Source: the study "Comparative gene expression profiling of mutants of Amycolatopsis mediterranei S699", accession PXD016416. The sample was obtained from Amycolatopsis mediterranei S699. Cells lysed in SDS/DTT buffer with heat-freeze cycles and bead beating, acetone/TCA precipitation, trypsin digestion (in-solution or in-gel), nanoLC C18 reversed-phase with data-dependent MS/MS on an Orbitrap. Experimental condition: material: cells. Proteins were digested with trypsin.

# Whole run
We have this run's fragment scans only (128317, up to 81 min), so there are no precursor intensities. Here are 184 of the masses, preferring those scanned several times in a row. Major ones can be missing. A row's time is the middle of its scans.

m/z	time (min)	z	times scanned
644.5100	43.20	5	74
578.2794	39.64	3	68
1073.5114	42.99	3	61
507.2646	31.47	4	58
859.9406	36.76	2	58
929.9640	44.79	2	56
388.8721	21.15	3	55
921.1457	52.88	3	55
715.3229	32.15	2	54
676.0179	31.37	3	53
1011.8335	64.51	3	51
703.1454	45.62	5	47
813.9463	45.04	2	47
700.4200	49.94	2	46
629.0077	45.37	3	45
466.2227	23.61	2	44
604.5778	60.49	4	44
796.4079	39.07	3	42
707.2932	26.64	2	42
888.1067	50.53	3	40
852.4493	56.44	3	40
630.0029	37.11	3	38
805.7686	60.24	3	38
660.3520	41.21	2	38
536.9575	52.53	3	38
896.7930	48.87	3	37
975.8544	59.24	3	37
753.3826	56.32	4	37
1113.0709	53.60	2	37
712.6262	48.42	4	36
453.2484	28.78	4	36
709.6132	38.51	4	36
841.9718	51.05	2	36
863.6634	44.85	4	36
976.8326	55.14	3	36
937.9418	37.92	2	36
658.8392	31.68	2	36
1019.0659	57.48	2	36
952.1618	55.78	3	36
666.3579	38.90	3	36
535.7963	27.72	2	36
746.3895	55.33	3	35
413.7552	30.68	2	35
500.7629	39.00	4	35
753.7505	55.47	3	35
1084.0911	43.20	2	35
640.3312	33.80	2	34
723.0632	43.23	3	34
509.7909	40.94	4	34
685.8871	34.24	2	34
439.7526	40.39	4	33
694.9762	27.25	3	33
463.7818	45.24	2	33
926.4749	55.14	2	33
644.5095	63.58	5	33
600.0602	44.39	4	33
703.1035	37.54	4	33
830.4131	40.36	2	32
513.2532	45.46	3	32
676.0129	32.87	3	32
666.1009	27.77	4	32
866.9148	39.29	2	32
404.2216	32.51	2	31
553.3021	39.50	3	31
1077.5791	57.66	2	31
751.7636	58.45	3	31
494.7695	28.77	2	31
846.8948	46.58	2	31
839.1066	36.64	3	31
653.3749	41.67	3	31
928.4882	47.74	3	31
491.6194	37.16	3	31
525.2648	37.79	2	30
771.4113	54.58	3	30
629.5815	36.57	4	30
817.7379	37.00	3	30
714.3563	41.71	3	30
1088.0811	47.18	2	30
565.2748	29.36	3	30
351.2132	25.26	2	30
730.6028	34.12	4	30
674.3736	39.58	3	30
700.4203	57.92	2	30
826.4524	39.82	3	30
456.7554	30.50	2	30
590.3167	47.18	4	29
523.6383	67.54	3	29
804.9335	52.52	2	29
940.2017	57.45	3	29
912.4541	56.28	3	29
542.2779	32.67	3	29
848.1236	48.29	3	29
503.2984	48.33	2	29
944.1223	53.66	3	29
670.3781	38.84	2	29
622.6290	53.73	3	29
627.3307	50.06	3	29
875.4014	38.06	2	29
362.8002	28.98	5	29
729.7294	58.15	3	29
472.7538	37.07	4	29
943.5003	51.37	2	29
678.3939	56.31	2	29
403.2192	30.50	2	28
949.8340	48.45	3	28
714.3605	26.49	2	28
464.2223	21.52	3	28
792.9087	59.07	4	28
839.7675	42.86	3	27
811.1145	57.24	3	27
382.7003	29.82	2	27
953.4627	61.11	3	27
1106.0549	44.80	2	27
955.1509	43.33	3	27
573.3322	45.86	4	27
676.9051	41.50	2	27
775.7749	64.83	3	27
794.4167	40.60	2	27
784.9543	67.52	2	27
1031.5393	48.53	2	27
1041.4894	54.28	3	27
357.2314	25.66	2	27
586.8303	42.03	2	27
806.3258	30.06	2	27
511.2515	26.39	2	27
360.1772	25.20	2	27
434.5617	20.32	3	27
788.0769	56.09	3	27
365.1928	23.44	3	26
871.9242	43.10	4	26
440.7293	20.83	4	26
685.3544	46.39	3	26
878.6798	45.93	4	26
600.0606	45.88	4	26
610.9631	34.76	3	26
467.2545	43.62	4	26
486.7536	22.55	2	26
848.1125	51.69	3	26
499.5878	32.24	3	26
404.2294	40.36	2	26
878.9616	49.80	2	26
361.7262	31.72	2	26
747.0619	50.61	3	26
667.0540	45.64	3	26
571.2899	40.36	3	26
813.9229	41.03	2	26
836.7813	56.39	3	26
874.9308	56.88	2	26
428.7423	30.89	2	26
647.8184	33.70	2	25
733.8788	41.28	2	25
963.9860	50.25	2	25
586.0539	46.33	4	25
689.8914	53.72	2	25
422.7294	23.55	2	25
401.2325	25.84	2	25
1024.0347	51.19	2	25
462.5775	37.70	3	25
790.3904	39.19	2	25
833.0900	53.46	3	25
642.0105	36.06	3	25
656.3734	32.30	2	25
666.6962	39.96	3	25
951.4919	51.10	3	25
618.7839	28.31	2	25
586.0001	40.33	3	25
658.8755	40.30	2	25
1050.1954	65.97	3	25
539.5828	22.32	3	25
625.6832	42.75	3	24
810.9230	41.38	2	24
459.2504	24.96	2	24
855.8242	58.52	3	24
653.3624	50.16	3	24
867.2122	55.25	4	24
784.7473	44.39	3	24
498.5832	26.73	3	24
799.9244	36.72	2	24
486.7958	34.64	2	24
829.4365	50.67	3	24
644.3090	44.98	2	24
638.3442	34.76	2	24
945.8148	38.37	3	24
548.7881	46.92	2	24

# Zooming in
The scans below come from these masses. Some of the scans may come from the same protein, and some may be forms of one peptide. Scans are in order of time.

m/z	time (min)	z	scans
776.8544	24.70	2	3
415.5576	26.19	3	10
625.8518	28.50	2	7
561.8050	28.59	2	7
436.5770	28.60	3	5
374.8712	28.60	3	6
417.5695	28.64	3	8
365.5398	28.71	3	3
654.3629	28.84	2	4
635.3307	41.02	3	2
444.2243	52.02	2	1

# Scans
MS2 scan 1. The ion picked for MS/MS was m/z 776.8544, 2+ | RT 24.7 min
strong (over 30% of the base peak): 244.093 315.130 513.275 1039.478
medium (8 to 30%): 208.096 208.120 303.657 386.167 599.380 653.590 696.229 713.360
Peaks accounted for:
513.275,y5
713.360,y7 +AE
1039.478,y10 +PND
244.093,b2 +DQ
315.130,b3 +A
386.167,b4 +A
Shortlist:
- DQAAQPNDAEPGSPR - 0.90
Protein: Permease (RAM_47740, A0A9R0UJL5)

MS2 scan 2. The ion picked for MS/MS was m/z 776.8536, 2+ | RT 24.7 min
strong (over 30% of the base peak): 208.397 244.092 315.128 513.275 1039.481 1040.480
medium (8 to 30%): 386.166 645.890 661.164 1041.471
The same precursor as scan 1 and at about the same time. The peaks in common include that scan's b2, b3, b4, y5 and y10.
Peaks accounted for:
513.275,y5
1039.481,y10
244.092,b2 +DQ
315.128,b3 +A
386.166,b4 +A
Shortlist:
- DQAAQPNDAEPGSPR - 0.90
Protein: Permease (RAM_47740, A0A9R0UJL5)

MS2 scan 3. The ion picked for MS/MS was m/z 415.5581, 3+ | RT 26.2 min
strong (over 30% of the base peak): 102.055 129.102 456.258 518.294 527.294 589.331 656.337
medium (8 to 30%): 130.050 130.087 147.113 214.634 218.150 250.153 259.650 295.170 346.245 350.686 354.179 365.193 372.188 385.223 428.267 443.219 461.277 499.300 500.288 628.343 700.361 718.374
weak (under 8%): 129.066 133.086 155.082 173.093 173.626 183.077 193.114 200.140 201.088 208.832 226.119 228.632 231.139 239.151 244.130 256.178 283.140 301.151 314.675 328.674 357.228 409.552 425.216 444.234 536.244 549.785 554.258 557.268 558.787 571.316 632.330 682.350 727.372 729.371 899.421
Peaks accounted for:
147.113,y1 +K
218.150,y2 +A
346.245,y3 +K
173.626,y3²⁺
461.277,y4 +D
231.139,y4²⁺
518.294,y5 +G
259.650,y5²⁺
589.331,y6 +A
295.170,y6²⁺
718.374,y7 +E
256.178,b2 +VR
385.223,b3 +E
193.114,b3²⁺
456.258,b4 +A
228.632,b4²⁺
527.294,b5 +A
656.337,b6 +E
328.674,b6²⁺
727.372,b7 +A
899.421,b9 +GD
549.785,b11²⁺ +KA
129.102,y1-H2O
130.087,y1-NH3
200.140,y2-H2O
500.288,y5-H2O
571.316,y6-H2O
700.361,y7-H2O
350.686,y7-H2O²⁺
239.151,b2-NH3
357.228,a3
499.300,a5
628.343,a6
409.552,p-H2O³⁺
129.066,internal AG
173.093,internal EA-CO
183.077,internal EA-H2O
201.088,internal EA
244.130,internal DK
301.151,internal GDK
372.188,internal AGDK
102.055,E immonium
Shortlist:
- VREAAEAGDKAK - 0.99
Protein: Small ribosomal subunit protein bS20 (rpsT, A0A9R0P2Y6)

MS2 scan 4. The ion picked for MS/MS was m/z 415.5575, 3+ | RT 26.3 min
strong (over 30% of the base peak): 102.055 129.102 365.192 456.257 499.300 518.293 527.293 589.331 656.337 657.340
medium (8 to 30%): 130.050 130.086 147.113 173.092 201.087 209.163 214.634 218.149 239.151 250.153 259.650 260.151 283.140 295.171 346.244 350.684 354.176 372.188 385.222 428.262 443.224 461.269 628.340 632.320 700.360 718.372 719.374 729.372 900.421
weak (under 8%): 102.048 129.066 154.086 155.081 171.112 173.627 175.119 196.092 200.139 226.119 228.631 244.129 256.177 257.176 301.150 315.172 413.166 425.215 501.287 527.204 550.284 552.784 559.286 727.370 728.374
Same precursor as scan 3 and at about the same time. Recurring here: scan 3's y3, y3²⁺, y4, y5, y5²⁺, y6, y6²⁺ and y7.
Peaks accounted for:
147.113,y1 +K
218.149,y2 +A
346.244,y3 +K
173.627,y3²⁺
461.269,y4 +D
518.293,y5 +G
259.650,y5²⁺
589.331,y6 +A
295.171,y6²⁺
718.372,y7 +E
256.177,b2 +VR
385.222,b3 +E
456.257,b4 +A
228.631,b4²⁺
527.293,b5 +A
656.337,b6 +E
727.370,b7 +A
129.102,y1-H2O
130.086,y1-NH3
200.139,y2-H2O
700.360,y7-H2O
350.684,y7-H2O²⁺
239.151,b2-NH3
428.262,a4
499.300,a5
628.340,a6
129.066,internal AG
173.092,internal EA-CO
201.087,internal EA
244.129,internal DK
301.150,internal GDK
372.188,internal AGDK
102.055,E immonium
Shortlist:
- VREAAEAGDKAK - 0.99
Protein: Small ribosomal subunit protein bS20 (rpsT, A0A9R0P2Y6)

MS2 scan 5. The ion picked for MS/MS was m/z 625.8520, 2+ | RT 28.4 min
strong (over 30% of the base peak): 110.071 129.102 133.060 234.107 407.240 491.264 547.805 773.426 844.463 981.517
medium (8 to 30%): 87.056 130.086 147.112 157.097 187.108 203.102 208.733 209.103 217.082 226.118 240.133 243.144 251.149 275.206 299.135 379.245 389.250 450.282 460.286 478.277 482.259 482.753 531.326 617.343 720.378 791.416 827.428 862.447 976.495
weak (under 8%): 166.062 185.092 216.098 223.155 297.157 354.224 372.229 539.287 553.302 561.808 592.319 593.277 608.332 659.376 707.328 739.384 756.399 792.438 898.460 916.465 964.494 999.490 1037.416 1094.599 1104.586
Peaks accounted for:
147.112,y1 +K
275.206,y2 +K
389.250,y3 +N
460.286,y4 +A
531.326,y5 +A
659.376,y6 +Q
773.426,y7 +N
844.463,y8 +A
981.517,y9 +H
491.264,y9²⁺
1094.599,y10 +I
547.805,y10²⁺
157.097,b2 +GV
407.240,b4 +IH
478.277,b5 +A
592.319,b6 +N
720.378,b7 +Q
791.416,b8 +A
862.447,b9 +A
976.495,b10 +N
1104.586,b11 +K
130.086,y1-NH3
756.399,y7-NH3
827.428,y8-NH3
964.494,y9-NH3
482.753,y9-NH3²⁺
539.287,y10-NH3²⁺
129.102,a2
379.245,a4
450.282,a5
617.343,p-NH3²⁺
209.103,internal HA
223.155,internal IH-CO
243.144,internal NK
251.149,internal IH
87.056,N immonium
110.071,H immonium
Shortlist:
- GVIHANQAANKK - 0.99
Protein: Small ribosomal subunit protein bS20 (rpsT, A0A9R0P2Y6)

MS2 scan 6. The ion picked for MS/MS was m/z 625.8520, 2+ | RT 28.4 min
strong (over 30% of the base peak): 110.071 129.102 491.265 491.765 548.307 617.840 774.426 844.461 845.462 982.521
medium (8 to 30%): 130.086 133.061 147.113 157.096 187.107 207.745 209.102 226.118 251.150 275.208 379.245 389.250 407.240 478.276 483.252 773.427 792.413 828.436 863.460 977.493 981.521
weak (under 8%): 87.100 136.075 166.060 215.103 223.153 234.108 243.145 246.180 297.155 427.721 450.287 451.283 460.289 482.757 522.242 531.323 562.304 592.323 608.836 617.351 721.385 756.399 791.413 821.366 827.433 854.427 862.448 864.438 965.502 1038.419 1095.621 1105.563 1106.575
The same precursor as scan 5 and at about the same time. Shared peaks include scan 5's y2, y3, y4, y5, y7, y8, y9 and y9²⁺.
Peaks accounted for:
147.113,y1 +K
275.208,y2 +K
389.250,y3 +N
460.289,y4 +A
531.323,y5 +A
773.427,y7 +NQ
844.461,y8 +A
981.521,y9 +H
491.265,y9²⁺
157.096,b2 +GV
407.240,b4 +IH
478.276,b5 +A
592.323,b6 +N
791.413,b8 +QA
862.448,b9 +A
130.086,y1-NH3
756.399,y7-NH3
827.433,y8-NH3
482.757,y9-NH3²⁺
129.102,a2
379.245,a4
110.071,H immonium
Shortlist:
- GVIHANQAANKK - 0.99
Protein: Small ribosomal subunit protein bS20 (rpsT, A0A9R0P2Y6)

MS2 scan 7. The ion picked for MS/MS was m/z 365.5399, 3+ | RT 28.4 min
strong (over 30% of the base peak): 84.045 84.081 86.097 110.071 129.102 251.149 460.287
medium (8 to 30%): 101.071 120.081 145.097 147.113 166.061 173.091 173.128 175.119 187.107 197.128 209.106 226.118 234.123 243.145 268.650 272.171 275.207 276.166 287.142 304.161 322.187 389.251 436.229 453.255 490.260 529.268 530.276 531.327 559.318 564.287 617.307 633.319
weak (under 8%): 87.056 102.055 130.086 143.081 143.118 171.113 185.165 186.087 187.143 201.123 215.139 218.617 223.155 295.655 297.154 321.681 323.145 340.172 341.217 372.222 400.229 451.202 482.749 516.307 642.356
Compared with scan 5, the neutral mass is about 156.09 Da lighter. Shared peaks include scan 5's y1, y2, y3, y4 and y5. Shifted by that mass: scan 5's b4 to 251.149 (b2 here), b5 to 322.187 (b3 here), b6 to 436.229 (b4 here), b7 to 564.287 (b5 here).
Peaks accounted for:
147.113,y1 +K
275.207,y2 +K
389.251,y3 +N
460.287,y4 +A
531.327,y5 +A
251.149,b2 +IH
322.187,b3 +A
436.229,b4 +N
218.617,b4²⁺
564.287,b5 +Q
129.102,y1-H2O
130.086,y1-NH3
372.222,y3-NH3
642.356,y6-NH3
321.681,y6-NH3²⁺
482.749,y9-NH3²⁺
223.155,a2
323.145,internal HAN
451.202,internal HANQ
84.045,Q-NH3 immonium
84.081,K-NH3 immonium
86.097,L/I immonium
87.056,N immonium
101.071,Q immonium
110.071,H immonium
Shortlist:
- IHANQAANKK - 0.99
Protein: Small ribosomal subunit protein bS20 (rpsT, A0A9R0P2Y6)

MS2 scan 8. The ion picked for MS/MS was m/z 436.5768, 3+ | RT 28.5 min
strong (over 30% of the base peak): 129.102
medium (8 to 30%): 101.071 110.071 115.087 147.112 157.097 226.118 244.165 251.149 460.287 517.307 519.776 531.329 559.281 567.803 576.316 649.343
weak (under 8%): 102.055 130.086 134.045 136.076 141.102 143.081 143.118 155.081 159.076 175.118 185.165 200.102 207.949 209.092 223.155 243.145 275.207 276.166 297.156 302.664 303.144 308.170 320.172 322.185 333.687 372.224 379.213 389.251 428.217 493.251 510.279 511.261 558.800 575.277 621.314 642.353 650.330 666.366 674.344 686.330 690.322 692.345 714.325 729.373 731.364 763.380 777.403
Against scan 5, this peptide measures about 57.02 Da heavier. Shared peaks include scan 5's b2, y1, y2, y3, y4 and y5. Shifted by that mass, divided by the ion's charge: that scan's b6 to 649.343, b7 to 777.403, y9²⁺ to 519.776, y10²⁺ to 576.316.
Peaks accounted for:
147.112,y1 +K
275.207,y2 +K
389.251,y3 +N
460.287,y4 +A
531.329,y5 +A
519.776,y9²⁺
576.316,y10²⁺ +I
157.097,b2 +GV
649.343,b6
777.403,b7 +Q
130.086,y1-NH3
372.224,y3-NH3
642.353,y6-NH3
511.261,y9-NH3²⁺
567.803,y10-NH3²⁺
129.102,a2
115.087,internal AA-CO
143.081,internal AA
200.102,internal QA
243.145,internal NK
308.170,internal IH(cam)
493.251,internal IH(cam)AN
101.071,Q immonium
110.071,H immonium
Shortlist:
- GVIH(cam)ANQAANKK - 0.70
Protein: Small ribosomal subunit protein bS20 (rpsT, A0A9R0P2Y6), if the peptide is right

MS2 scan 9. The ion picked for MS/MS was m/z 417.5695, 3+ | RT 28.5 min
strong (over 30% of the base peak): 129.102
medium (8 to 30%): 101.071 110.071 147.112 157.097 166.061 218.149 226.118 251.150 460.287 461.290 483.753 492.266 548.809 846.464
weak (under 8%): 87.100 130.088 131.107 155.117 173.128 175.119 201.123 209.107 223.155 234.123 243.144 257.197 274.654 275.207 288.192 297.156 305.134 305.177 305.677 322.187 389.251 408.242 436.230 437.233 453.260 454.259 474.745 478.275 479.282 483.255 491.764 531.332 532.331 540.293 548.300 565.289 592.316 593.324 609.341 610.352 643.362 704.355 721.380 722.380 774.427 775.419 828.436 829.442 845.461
Same neutral mass as scan 5, in a different charge state and at about the same time. Recurring here: scan 5's b2, b5, b6, y1, y2, y3 and y4.
Peaks accounted for:
147.112,y1 +K
275.207,y2 +K
389.251,y3 +N
460.287,y4 +A
157.097,b2 +GV
478.275,b5 +IHA
592.316,b6 +N
130.088,y1-NH3
257.197,y2-H2O
129.102,a2
322.187,internal IHA
436.230,internal IHAN
101.071,Q immonium
110.071,H immonium
Shortlist:
- GVIHANQAANKK - 0.99
Protein: Small ribosomal subunit protein bS20 (rpsT, A0A9R0P2Y6)

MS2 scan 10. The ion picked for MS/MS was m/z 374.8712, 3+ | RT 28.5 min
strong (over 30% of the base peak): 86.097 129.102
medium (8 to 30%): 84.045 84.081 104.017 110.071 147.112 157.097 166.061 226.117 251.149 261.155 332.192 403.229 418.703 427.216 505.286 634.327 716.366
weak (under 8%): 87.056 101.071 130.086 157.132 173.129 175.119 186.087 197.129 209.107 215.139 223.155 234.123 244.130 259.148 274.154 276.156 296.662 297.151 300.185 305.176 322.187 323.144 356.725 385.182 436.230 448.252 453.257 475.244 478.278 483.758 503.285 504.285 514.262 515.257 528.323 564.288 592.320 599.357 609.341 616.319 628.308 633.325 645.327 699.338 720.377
Compared with scan 9, the neutral mass is about 128.09 Da lighter. The peaks in common include that scan's b2, b5, b6 and y1. Moved by the same mass: scan 9's y3 to 261.155 (y2 here), y4 to 332.192 (y3 here).
Peaks accounted for:
147.112,y1 +K
261.155,y2 +N
332.192,y3 +A
403.229,y4 +A
645.327,y6 +NQ
716.366,y7 +A
427.216,y8²⁺ +H
483.758,y9²⁺ +I
157.097,b2 +GV
478.278,b5 +IHA
592.320,b6 +N
296.662,b6²⁺
720.377,b7 +Q
130.086,y1-NH3
244.130,y2-NH3
514.262,y5-NH3
628.308,y6-NH3
699.338,y7-NH3
418.703,y8-NH3²⁺
475.244,y9-NH3²⁺
129.102,a2
186.087,internal AN
223.155,internal IH-CO
251.149,internal IH
322.187,internal IHA
323.144,internal HAN
385.182,internal ANQA
436.230,internal IHAN
84.045,Q-NH3 immonium
84.081,K-NH3 immonium
86.097,L/I immonium
87.056,N immonium
101.071,Q immonium
110.071,H immonium
Shortlist:
- GVIHANQAANK - 0.99
Protein: Small ribosomal subunit protein bS20 (rpsT, A0A9R0P2Y6)

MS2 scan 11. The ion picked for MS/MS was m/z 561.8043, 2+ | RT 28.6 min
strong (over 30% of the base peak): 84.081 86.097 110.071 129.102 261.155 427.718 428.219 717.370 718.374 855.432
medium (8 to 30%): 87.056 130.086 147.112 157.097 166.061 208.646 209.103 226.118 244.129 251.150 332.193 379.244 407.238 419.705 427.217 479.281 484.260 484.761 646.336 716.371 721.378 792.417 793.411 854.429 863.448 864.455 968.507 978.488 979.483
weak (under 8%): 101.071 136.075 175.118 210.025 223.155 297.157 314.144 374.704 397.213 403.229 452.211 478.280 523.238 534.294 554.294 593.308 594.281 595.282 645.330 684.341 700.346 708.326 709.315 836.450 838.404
The same neutral mass as scan 10, at another charge and at about the same time. Shared peaks include scan 10's b5, y1, y2, y3, y4, y6, y7 and y8²⁺.
Peaks accounted for:
147.112,y1 +K
261.155,y2 +N
332.193,y3 +A
403.229,y4 +A
645.330,y6 +NQ
716.371,y7 +A
427.217,y8²⁺ +H
157.097,b2 +GV
407.238,b4 +IH
478.280,b5 +A
130.086,y1-NH3
244.129,y2-NH3
129.102,a2
379.244,a4
209.103,internal HA
223.155,internal IH-CO
251.150,internal IH
314.144,internal ANQ
84.081,K-NH3 immonium
86.097,L/I immonium
87.056,N immonium
101.071,Q immonium
110.071,H immonium
Shortlist:
- GVIHANQAANK - 0.99
Protein: Small ribosomal subunit protein bS20 (rpsT, A0A9R0P2Y6)

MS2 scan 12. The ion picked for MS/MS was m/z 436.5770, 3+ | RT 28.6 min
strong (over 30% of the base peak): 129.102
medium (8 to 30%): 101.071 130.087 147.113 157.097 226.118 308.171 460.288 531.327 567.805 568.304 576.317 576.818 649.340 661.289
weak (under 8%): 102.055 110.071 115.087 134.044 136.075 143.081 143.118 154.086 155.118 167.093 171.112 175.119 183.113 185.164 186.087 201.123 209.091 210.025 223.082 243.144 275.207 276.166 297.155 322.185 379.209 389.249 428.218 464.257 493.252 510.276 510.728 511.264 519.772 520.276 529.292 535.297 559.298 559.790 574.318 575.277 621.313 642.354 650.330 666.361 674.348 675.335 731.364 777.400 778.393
Compared with scan 5, this peptide measures about 57.02 Da heavier. Recurring here: that scan's b2, y1, y2, y3, y4 and y5. Shifted by that mass, divided by the ion's charge: that scan's b4 to 464.257, b5 to 535.297, b6 to 649.340, b7 to 777.400, y9²⁺ to 519.772.
Peaks accounted for:
147.113,y1 +K
275.207,y2 +K
389.249,y3 +N
460.288,y4 +A
531.327,y5 +A
519.772,y9²⁺
576.317,y10²⁺ +I
157.097,b2 +GV
464.257,b4 +IH(cam)
535.297,b5 +A
649.340,b6 +N
777.400,b7 +Q
130.087,y1-NH3
642.354,y6-NH3
511.264,y9-NH3²⁺
567.805,y10-NH3²⁺
129.102,a2
115.087,internal AA-CO
143.081,internal AA
186.087,internal AN
243.144,internal NK
308.171,internal IH(cam)
379.209,internal IH(cam)A
493.252,internal IH(cam)AN
101.071,Q immonium
110.071,H immonium
Shortlist:
- GVIH(cam)ANQAANKK - 0.90
Protein: Small ribosomal subunit protein bS20 (rpsT, A0A9R0P2Y6)

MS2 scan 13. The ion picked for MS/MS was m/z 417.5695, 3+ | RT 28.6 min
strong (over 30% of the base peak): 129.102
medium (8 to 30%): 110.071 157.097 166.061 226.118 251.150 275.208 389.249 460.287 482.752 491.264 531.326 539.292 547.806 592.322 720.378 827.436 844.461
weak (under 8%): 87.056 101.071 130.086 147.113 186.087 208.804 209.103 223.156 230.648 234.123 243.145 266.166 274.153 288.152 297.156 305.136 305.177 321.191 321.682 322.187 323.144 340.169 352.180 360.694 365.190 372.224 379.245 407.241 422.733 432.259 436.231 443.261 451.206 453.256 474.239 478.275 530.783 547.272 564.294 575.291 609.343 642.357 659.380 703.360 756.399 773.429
The same precursor as scan 9 and at about the same time. Shared peaks include that scan's b2, b5, b6, y1, y2, y3 and y4.
Peaks accounted for:
147.113,y1 +K
275.208,y2 +K
389.249,y3 +N
460.287,y4 +A
230.648,y4²⁺
531.326,y5 +A
266.166,y5²⁺
659.380,y6 +Q
773.429,y7 +N
844.461,y8 +A
422.733,y8²⁺
491.264,y9²⁺ +H
547.806,y10²⁺ +I
157.097,b2 +GV
407.241,b4 +IH
478.275,b5 +A
592.322,b6 +N
720.378,b7 +Q
360.694,b7²⁺
130.086,y1-NH3
372.224,y3-NH3
443.261,y4-NH3
642.357,y6-NH3
321.682,y6-NH3²⁺
756.399,y7-NH3
827.436,y8-NH3
482.752,y9-NH3²⁺
539.292,y10-NH3²⁺
575.291,b6-NH3
288.152,b6-NH3²⁺
703.360,b7-NH3
352.180,b7-NH3²⁺
129.102,a2
379.245,a4
186.087,internal AN
209.103,internal HA
223.156,internal IH-CO
243.145,internal NK
251.150,internal IH
322.187,internal IHA
323.144,internal HAN
436.231,internal IHAN
451.206,internal HANQ
87.056,N immonium
101.071,Q immonium
110.071,H immonium
Shortlist:
- GVIHANQAANKK - 0.99
Protein: Small ribosomal subunit protein bS20 (rpsT, A0A9R0P2Y6)

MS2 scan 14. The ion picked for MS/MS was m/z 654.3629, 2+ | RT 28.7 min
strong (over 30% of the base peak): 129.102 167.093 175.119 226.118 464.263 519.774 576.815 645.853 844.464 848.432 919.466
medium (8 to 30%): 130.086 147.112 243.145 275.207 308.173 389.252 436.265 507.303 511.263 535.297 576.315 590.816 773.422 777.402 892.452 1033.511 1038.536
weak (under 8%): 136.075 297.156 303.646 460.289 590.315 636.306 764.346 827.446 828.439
Same neutral mass as scan 12, at another charge and at about the same time. Shared peaks include scan 12's b5, b7, y1, y2, y3, y4, y9²⁺ and y10²⁺.
Peaks accounted for:
147.112,y1 +K
275.207,y2 +K
389.252,y3 +N
460.289,y4 +A
773.422,y7 +NQA
844.464,y8 +A
1038.536,y9 +H(cam)
519.774,y9²⁺
576.315,y10²⁺ +I
464.263,b4
535.297,b5 +A
777.402,b7 +NQ
848.432,b8 +A
919.466,b9 +A
1033.511,b10 +N
130.086,y1-NH3
827.446,y8-NH3
511.263,y9-NH3²⁺
129.102,a2
436.265,a4
507.303,a5
645.853,p-NH3²⁺
243.145,internal NK
308.173,internal IH(cam)
576.815,y10²⁺ M+1
Shortlist:
- GVIH(cam)ANQAANKK - 0.90
Protein: Small ribosomal subunit protein bS20 (rpsT, A0A9R0P2Y6)

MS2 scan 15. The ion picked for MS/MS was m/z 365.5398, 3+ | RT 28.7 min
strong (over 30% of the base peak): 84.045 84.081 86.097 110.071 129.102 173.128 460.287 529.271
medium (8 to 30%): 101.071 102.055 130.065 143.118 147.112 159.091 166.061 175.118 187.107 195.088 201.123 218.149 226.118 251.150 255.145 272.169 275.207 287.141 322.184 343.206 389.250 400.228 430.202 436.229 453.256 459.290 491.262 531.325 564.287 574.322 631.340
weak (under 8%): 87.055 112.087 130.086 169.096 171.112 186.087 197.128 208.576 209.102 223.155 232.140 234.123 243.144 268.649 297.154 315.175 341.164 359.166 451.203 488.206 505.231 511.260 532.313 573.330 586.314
The same precursor as scan 7 and at about the same time. The peaks in common include scan 7's b3, b4, b5, y1, y2, y3, y4 and y5.
Peaks accounted for:
147.112,y1 +K
275.207,y2 +K
389.250,y3 +N
460.287,y4 +A
531.325,y5 +A
491.262,y9²⁺
251.150,b2 +IH
322.184,b3 +A
436.229,b4 +N
564.287,b5 +Q
129.102,y1-H2O
130.086,y1-NH3
223.155,a2
451.203,internal HANQ
84.045,Q-NH3 immonium
84.081,K-NH3 immonium
86.097,L/I immonium
87.055,N immonium
101.071,Q immonium
110.071,H immonium
Shortlist:
- IHANQAANKK - 0.99
Protein: Small ribosomal subunit protein bS20 (rpsT, A0A9R0P2Y6)

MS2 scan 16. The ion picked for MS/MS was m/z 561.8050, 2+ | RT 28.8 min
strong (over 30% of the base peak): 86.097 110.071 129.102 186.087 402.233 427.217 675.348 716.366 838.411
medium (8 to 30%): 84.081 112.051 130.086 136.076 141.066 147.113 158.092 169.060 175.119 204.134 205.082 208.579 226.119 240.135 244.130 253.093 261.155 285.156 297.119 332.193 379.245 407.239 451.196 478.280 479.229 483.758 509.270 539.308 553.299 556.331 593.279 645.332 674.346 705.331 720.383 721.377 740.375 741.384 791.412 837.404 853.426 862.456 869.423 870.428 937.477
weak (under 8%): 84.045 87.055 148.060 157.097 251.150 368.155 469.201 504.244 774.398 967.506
The same precursor as scan 11 and at about the same time. Recurring here: scan 11's b4, b5, y1, y2, y3, y6, y7 and y8²⁺.
Peaks accounted for:
147.113,y1 +K
261.155,y2 +N
332.193,y3 +A
645.332,y6 +NQA
716.366,y7 +A
853.426,y8 +H
427.217,y8²⁺
483.758,y9²⁺ +I
157.097,b2 +GV
407.239,b4 +IH
478.280,b5 +A
720.383,b7 +NQ
791.412,b8 +A
862.456,b9 +A
130.086,y1-NH3
244.130,y2-NH3
129.102,a2
379.245,a4
158.092,internal AN-CO
186.087,internal AN
251.150,internal IH
84.045,Q-NH3 immonium
84.081,K-NH3 immonium
86.097,L/I immonium
87.055,N immonium
110.071,H immonium
Shortlist:
- GVIHANQAANK - 0.99
Protein: Small ribosomal subunit protein bS20 (rpsT, A0A9R0P2Y6)

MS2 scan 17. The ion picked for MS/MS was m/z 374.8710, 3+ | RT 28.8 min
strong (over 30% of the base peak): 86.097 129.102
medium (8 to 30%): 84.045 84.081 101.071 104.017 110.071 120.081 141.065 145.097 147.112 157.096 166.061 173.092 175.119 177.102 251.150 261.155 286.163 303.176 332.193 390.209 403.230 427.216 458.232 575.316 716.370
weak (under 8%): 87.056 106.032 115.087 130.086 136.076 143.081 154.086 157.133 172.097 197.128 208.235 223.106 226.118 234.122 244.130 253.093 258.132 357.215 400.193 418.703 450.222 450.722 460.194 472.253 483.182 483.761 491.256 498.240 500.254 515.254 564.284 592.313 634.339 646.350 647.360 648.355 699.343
Same precursor as scan 10 and at about the same time. Shared peaks include scan 10's b6, y1, y2, y3, y4, y7, y8²⁺ and y9²⁺.
Peaks accounted for:
147.112,y1 +K
261.155,y2 +N
332.193,y3 +A
403.230,y4 +A
716.370,y7 +ANQ
427.216,y8²⁺ +H
483.761,y9²⁺ +I
157.096,b2 +GV
592.313,b6
130.086,y1-NH3
244.130,y2-NH3
699.343,y7-NH3
418.703,y8-NH3²⁺
129.102,a2
115.087,internal AA-CO
143.081,internal AA
251.150,internal IH
84.045,Q-NH3 immonium
84.081,K-NH3 immonium
86.097,L/I immonium
87.056,N immonium
101.071,Q immonium
110.071,H immonium
Shortlist:
- GVIHANQAANK - 0.99
Protein: Small ribosomal subunit protein bS20 (rpsT, A0A9R0P2Y6)

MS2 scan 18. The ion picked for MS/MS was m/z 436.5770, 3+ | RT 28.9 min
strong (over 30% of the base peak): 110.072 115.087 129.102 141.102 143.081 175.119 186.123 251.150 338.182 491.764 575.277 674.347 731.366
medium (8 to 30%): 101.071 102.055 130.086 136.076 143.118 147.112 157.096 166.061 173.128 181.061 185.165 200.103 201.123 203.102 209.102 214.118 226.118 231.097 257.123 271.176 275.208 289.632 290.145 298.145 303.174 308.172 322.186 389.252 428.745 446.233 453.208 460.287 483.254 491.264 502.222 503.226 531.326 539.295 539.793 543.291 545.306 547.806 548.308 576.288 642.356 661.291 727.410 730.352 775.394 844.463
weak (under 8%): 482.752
Same precursor as scan 12 and at about the same time. A modification may sit on another residue here, which would move the fragments between the two sites. Shared peaks include scan 12's y1, y2, y3, y4 and y5.
Peaks accounted for:
147.112,y1 +K
275.208,y2 +K
389.252,y3 +N
460.287,y4 +A
531.326,y5 +A
844.463,y8 +ANQ
491.264,y9²⁺ +H
547.806,y10²⁺ +I
214.118,b2 +(cam)-GV
129.102,y1-H2O
130.086,y1-NH3
642.356,y6-NH3
482.752,y9-NH3²⁺
539.295,y10-NH3²⁺
186.123,a2
257.123,internal AAN
322.186,internal IHA
101.071,Q immonium
110.072,H immonium
539.793,y10-NH3²⁺ M+1
Shortlist:
- (cam)-GVIHANQAANKK - 0.65
Protein: Small ribosomal subunit protein bS20 (rpsT, A0A9R0P2Y6), if the peptide is right

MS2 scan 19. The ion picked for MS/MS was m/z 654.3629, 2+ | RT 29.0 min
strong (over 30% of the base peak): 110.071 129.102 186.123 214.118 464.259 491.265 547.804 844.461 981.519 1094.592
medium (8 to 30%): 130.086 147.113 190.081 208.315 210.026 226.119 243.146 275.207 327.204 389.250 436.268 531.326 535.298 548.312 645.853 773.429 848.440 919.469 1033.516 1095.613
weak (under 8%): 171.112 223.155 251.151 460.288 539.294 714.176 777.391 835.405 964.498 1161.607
The same precursor as scan 14 and at about the same time. A modification may sit on another residue here, which would move the fragments between the two sites. The peaks in common include that scan's b9, b10, y1, y2, y3, y4, y7 and y8.
Peaks accounted for:
147.113,y1 +K
275.207,y2 +K
389.250,y3 +N
460.288,y4 +A
531.326,y5 +A
773.429,y7 +NQ
844.461,y8 +A
981.519,y9 +H
491.265,y9²⁺
1094.592,y10 +I
547.804,y10²⁺
214.118,b2 +(cam)-GV
327.204,b3 +I
464.259,b4 +H
535.298,b5 +A
777.391,b7 +NQ
848.440,b8 +A
919.469,b9 +A
1033.516,b10 +N
1161.607,b11 +K
129.102,y1-H2O
130.086,y1-NH3
964.498,y9-NH3
539.294,y10-NH3²⁺
186.123,a2
436.268,a4
645.853,p-NH3²⁺
223.155,internal IH-CO
243.146,internal NK
251.151,internal IH
110.071,H immonium
Shortlist:
- (cam)-GVIHANQAANKK - 0.70
Protein: Small ribosomal subunit protein bS20 (rpsT, A0A9R0P2Y6), if the peptide is right

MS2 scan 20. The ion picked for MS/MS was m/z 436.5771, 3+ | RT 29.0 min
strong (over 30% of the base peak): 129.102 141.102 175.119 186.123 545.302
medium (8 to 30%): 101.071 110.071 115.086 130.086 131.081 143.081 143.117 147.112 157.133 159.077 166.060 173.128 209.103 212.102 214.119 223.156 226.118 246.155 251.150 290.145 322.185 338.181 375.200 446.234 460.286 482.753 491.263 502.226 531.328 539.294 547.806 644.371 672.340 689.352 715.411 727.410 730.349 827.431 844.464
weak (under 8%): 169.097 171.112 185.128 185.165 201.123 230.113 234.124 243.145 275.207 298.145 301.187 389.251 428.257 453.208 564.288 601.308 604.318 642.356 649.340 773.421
The same precursor as scan 12 and at about the same time. A modification may sit on another residue here, which would move the fragments between the two sites. Shared peaks include that scan's b6, y1, y2, y3, y4 and y5.
Peaks accounted for:
147.112,y1 +K
275.207,y2 +K
389.251,y3 +N
460.286,y4 +A
531.328,y5 +A
773.421,y7 +NQ
844.464,y8 +A
491.263,y9²⁺ +H
547.806,y10²⁺ +I
214.119,b2 +(cam)-GV
649.340,b6
129.102,y1-H2O
130.086,y1-NH3
642.356,y6-NH3
827.431,y8-NH3
482.753,y9-NH3²⁺
539.294,y10-NH3²⁺
186.123,a2
322.185,internal IHA
101.071,Q immonium
110.071,H immonium
Shortlist:
- (cam)-GVIHANQAANKK - 0.70
Protein: Small ribosomal subunit protein bS20 (rpsT, A0A9R0P2Y6), if the peptide is right

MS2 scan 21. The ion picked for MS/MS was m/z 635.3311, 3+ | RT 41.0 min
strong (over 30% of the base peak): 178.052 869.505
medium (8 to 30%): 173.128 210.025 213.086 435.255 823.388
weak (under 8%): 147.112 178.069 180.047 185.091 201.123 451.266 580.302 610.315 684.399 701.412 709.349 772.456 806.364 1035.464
Peaks accounted for:
147.112,y1 +K
701.412,y6
772.456,y7 +A
869.505,y8 +P
435.255,y8²⁺
201.123,b2 +SL
451.266,b4 +LH
580.302,b5 +E
709.349,b6 +E
823.388,b7 +N
1035.464,b9 +PD
684.399,y6-NH3
806.364,b7-NH3
173.128,a2
185.091,internal PD-CO
213.086,internal PD
610.315,internal PAEVNV
Shortlist:
- SLLHEENPDPAEVNVLK - 0.99
Protein: Permease (RAM_47740, A0A9R0UJL5)

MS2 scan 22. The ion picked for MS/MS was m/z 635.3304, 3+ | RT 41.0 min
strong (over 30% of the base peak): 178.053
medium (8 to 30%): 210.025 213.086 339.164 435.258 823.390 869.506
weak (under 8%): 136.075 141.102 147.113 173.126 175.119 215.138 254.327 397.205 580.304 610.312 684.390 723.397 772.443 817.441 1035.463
The same precursor as scan 21 and at about the same time. The peaks in common include scan 21's b5, b7, b9, y1, y7, y8 and y8²⁺.
Peaks accounted for:
147.113,y1 +K
772.443,y7
869.506,y8 +P
435.258,y8²⁺
580.304,b5
823.390,b7 +EN
1035.463,b9 +PD
684.390,y6-NH3
173.126,a2
397.205,internal PAEV
610.312,internal PAEVNV
Shortlist:
- SLLHEENPDPAEVNVLK - 0.90
Protein: Permease (RAM_47740, A0A9R0UJL5)

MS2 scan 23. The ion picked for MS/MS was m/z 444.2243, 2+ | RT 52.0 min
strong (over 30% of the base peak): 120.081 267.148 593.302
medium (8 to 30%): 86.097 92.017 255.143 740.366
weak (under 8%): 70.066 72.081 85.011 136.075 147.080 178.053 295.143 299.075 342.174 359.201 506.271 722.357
Peaks accounted for:
359.201,y3 +SPR
506.271,y4 +F
593.302,y5 +S
740.366,y6 +F
295.143,b2 +FF
255.143,y2-NH3
342.174,y3-NH3
722.357,y6-H2O
267.148,a2
70.066,P immonium
120.081,F immonium
Shortlist:
- FFSFSPR - 0.99
Protein: Uncharacterized protein (RAM_21070, A0A9R0NY10)

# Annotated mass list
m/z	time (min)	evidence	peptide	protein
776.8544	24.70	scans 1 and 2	DQAAQPNDAEPGSPR	Permease (A0A9R0UJL5)
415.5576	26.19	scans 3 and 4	VREAAEAGDKAK	rpsT
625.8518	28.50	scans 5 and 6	GVIHANQAANKK	rpsT
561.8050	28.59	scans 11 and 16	GVIHANQAANK	rpsT
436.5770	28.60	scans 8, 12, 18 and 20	GVIH(cam)ANQAANKK	rpsT
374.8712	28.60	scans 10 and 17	GVIHANQAANK	rpsT
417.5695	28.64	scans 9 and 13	GVIHANQAANKK	rpsT
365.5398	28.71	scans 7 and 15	IHANQAANKK	rpsT
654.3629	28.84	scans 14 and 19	GVIH(cam)ANQAANKK	rpsT
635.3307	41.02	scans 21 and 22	SLLHEENPDPAEVNVLK	Permease (A0A9R0UJL5)
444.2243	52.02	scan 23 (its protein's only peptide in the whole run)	FFSFSPR	Uncharacterized protein (A0A9R0NY10) (rests on one peptide)

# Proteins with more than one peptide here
- Scans 1, 2, 21 and 22: 2 peptides of Permease (RAM_47740, A0A9R0UJL5). These scans cover residues 357-388 of its 400 residues.
- Scans 3, 4, 5, 6, 7, 9, 10, 11, 12, 13, 14, 15, 16 and 17: 4 peptides of Small ribosomal subunit protein bS20 (rpsT, A0A9R0P2Y6). These scans cover residues 35-46 and 65-76 of its 86 residues. Scans 8, 18, 19 and 20 may belong here too.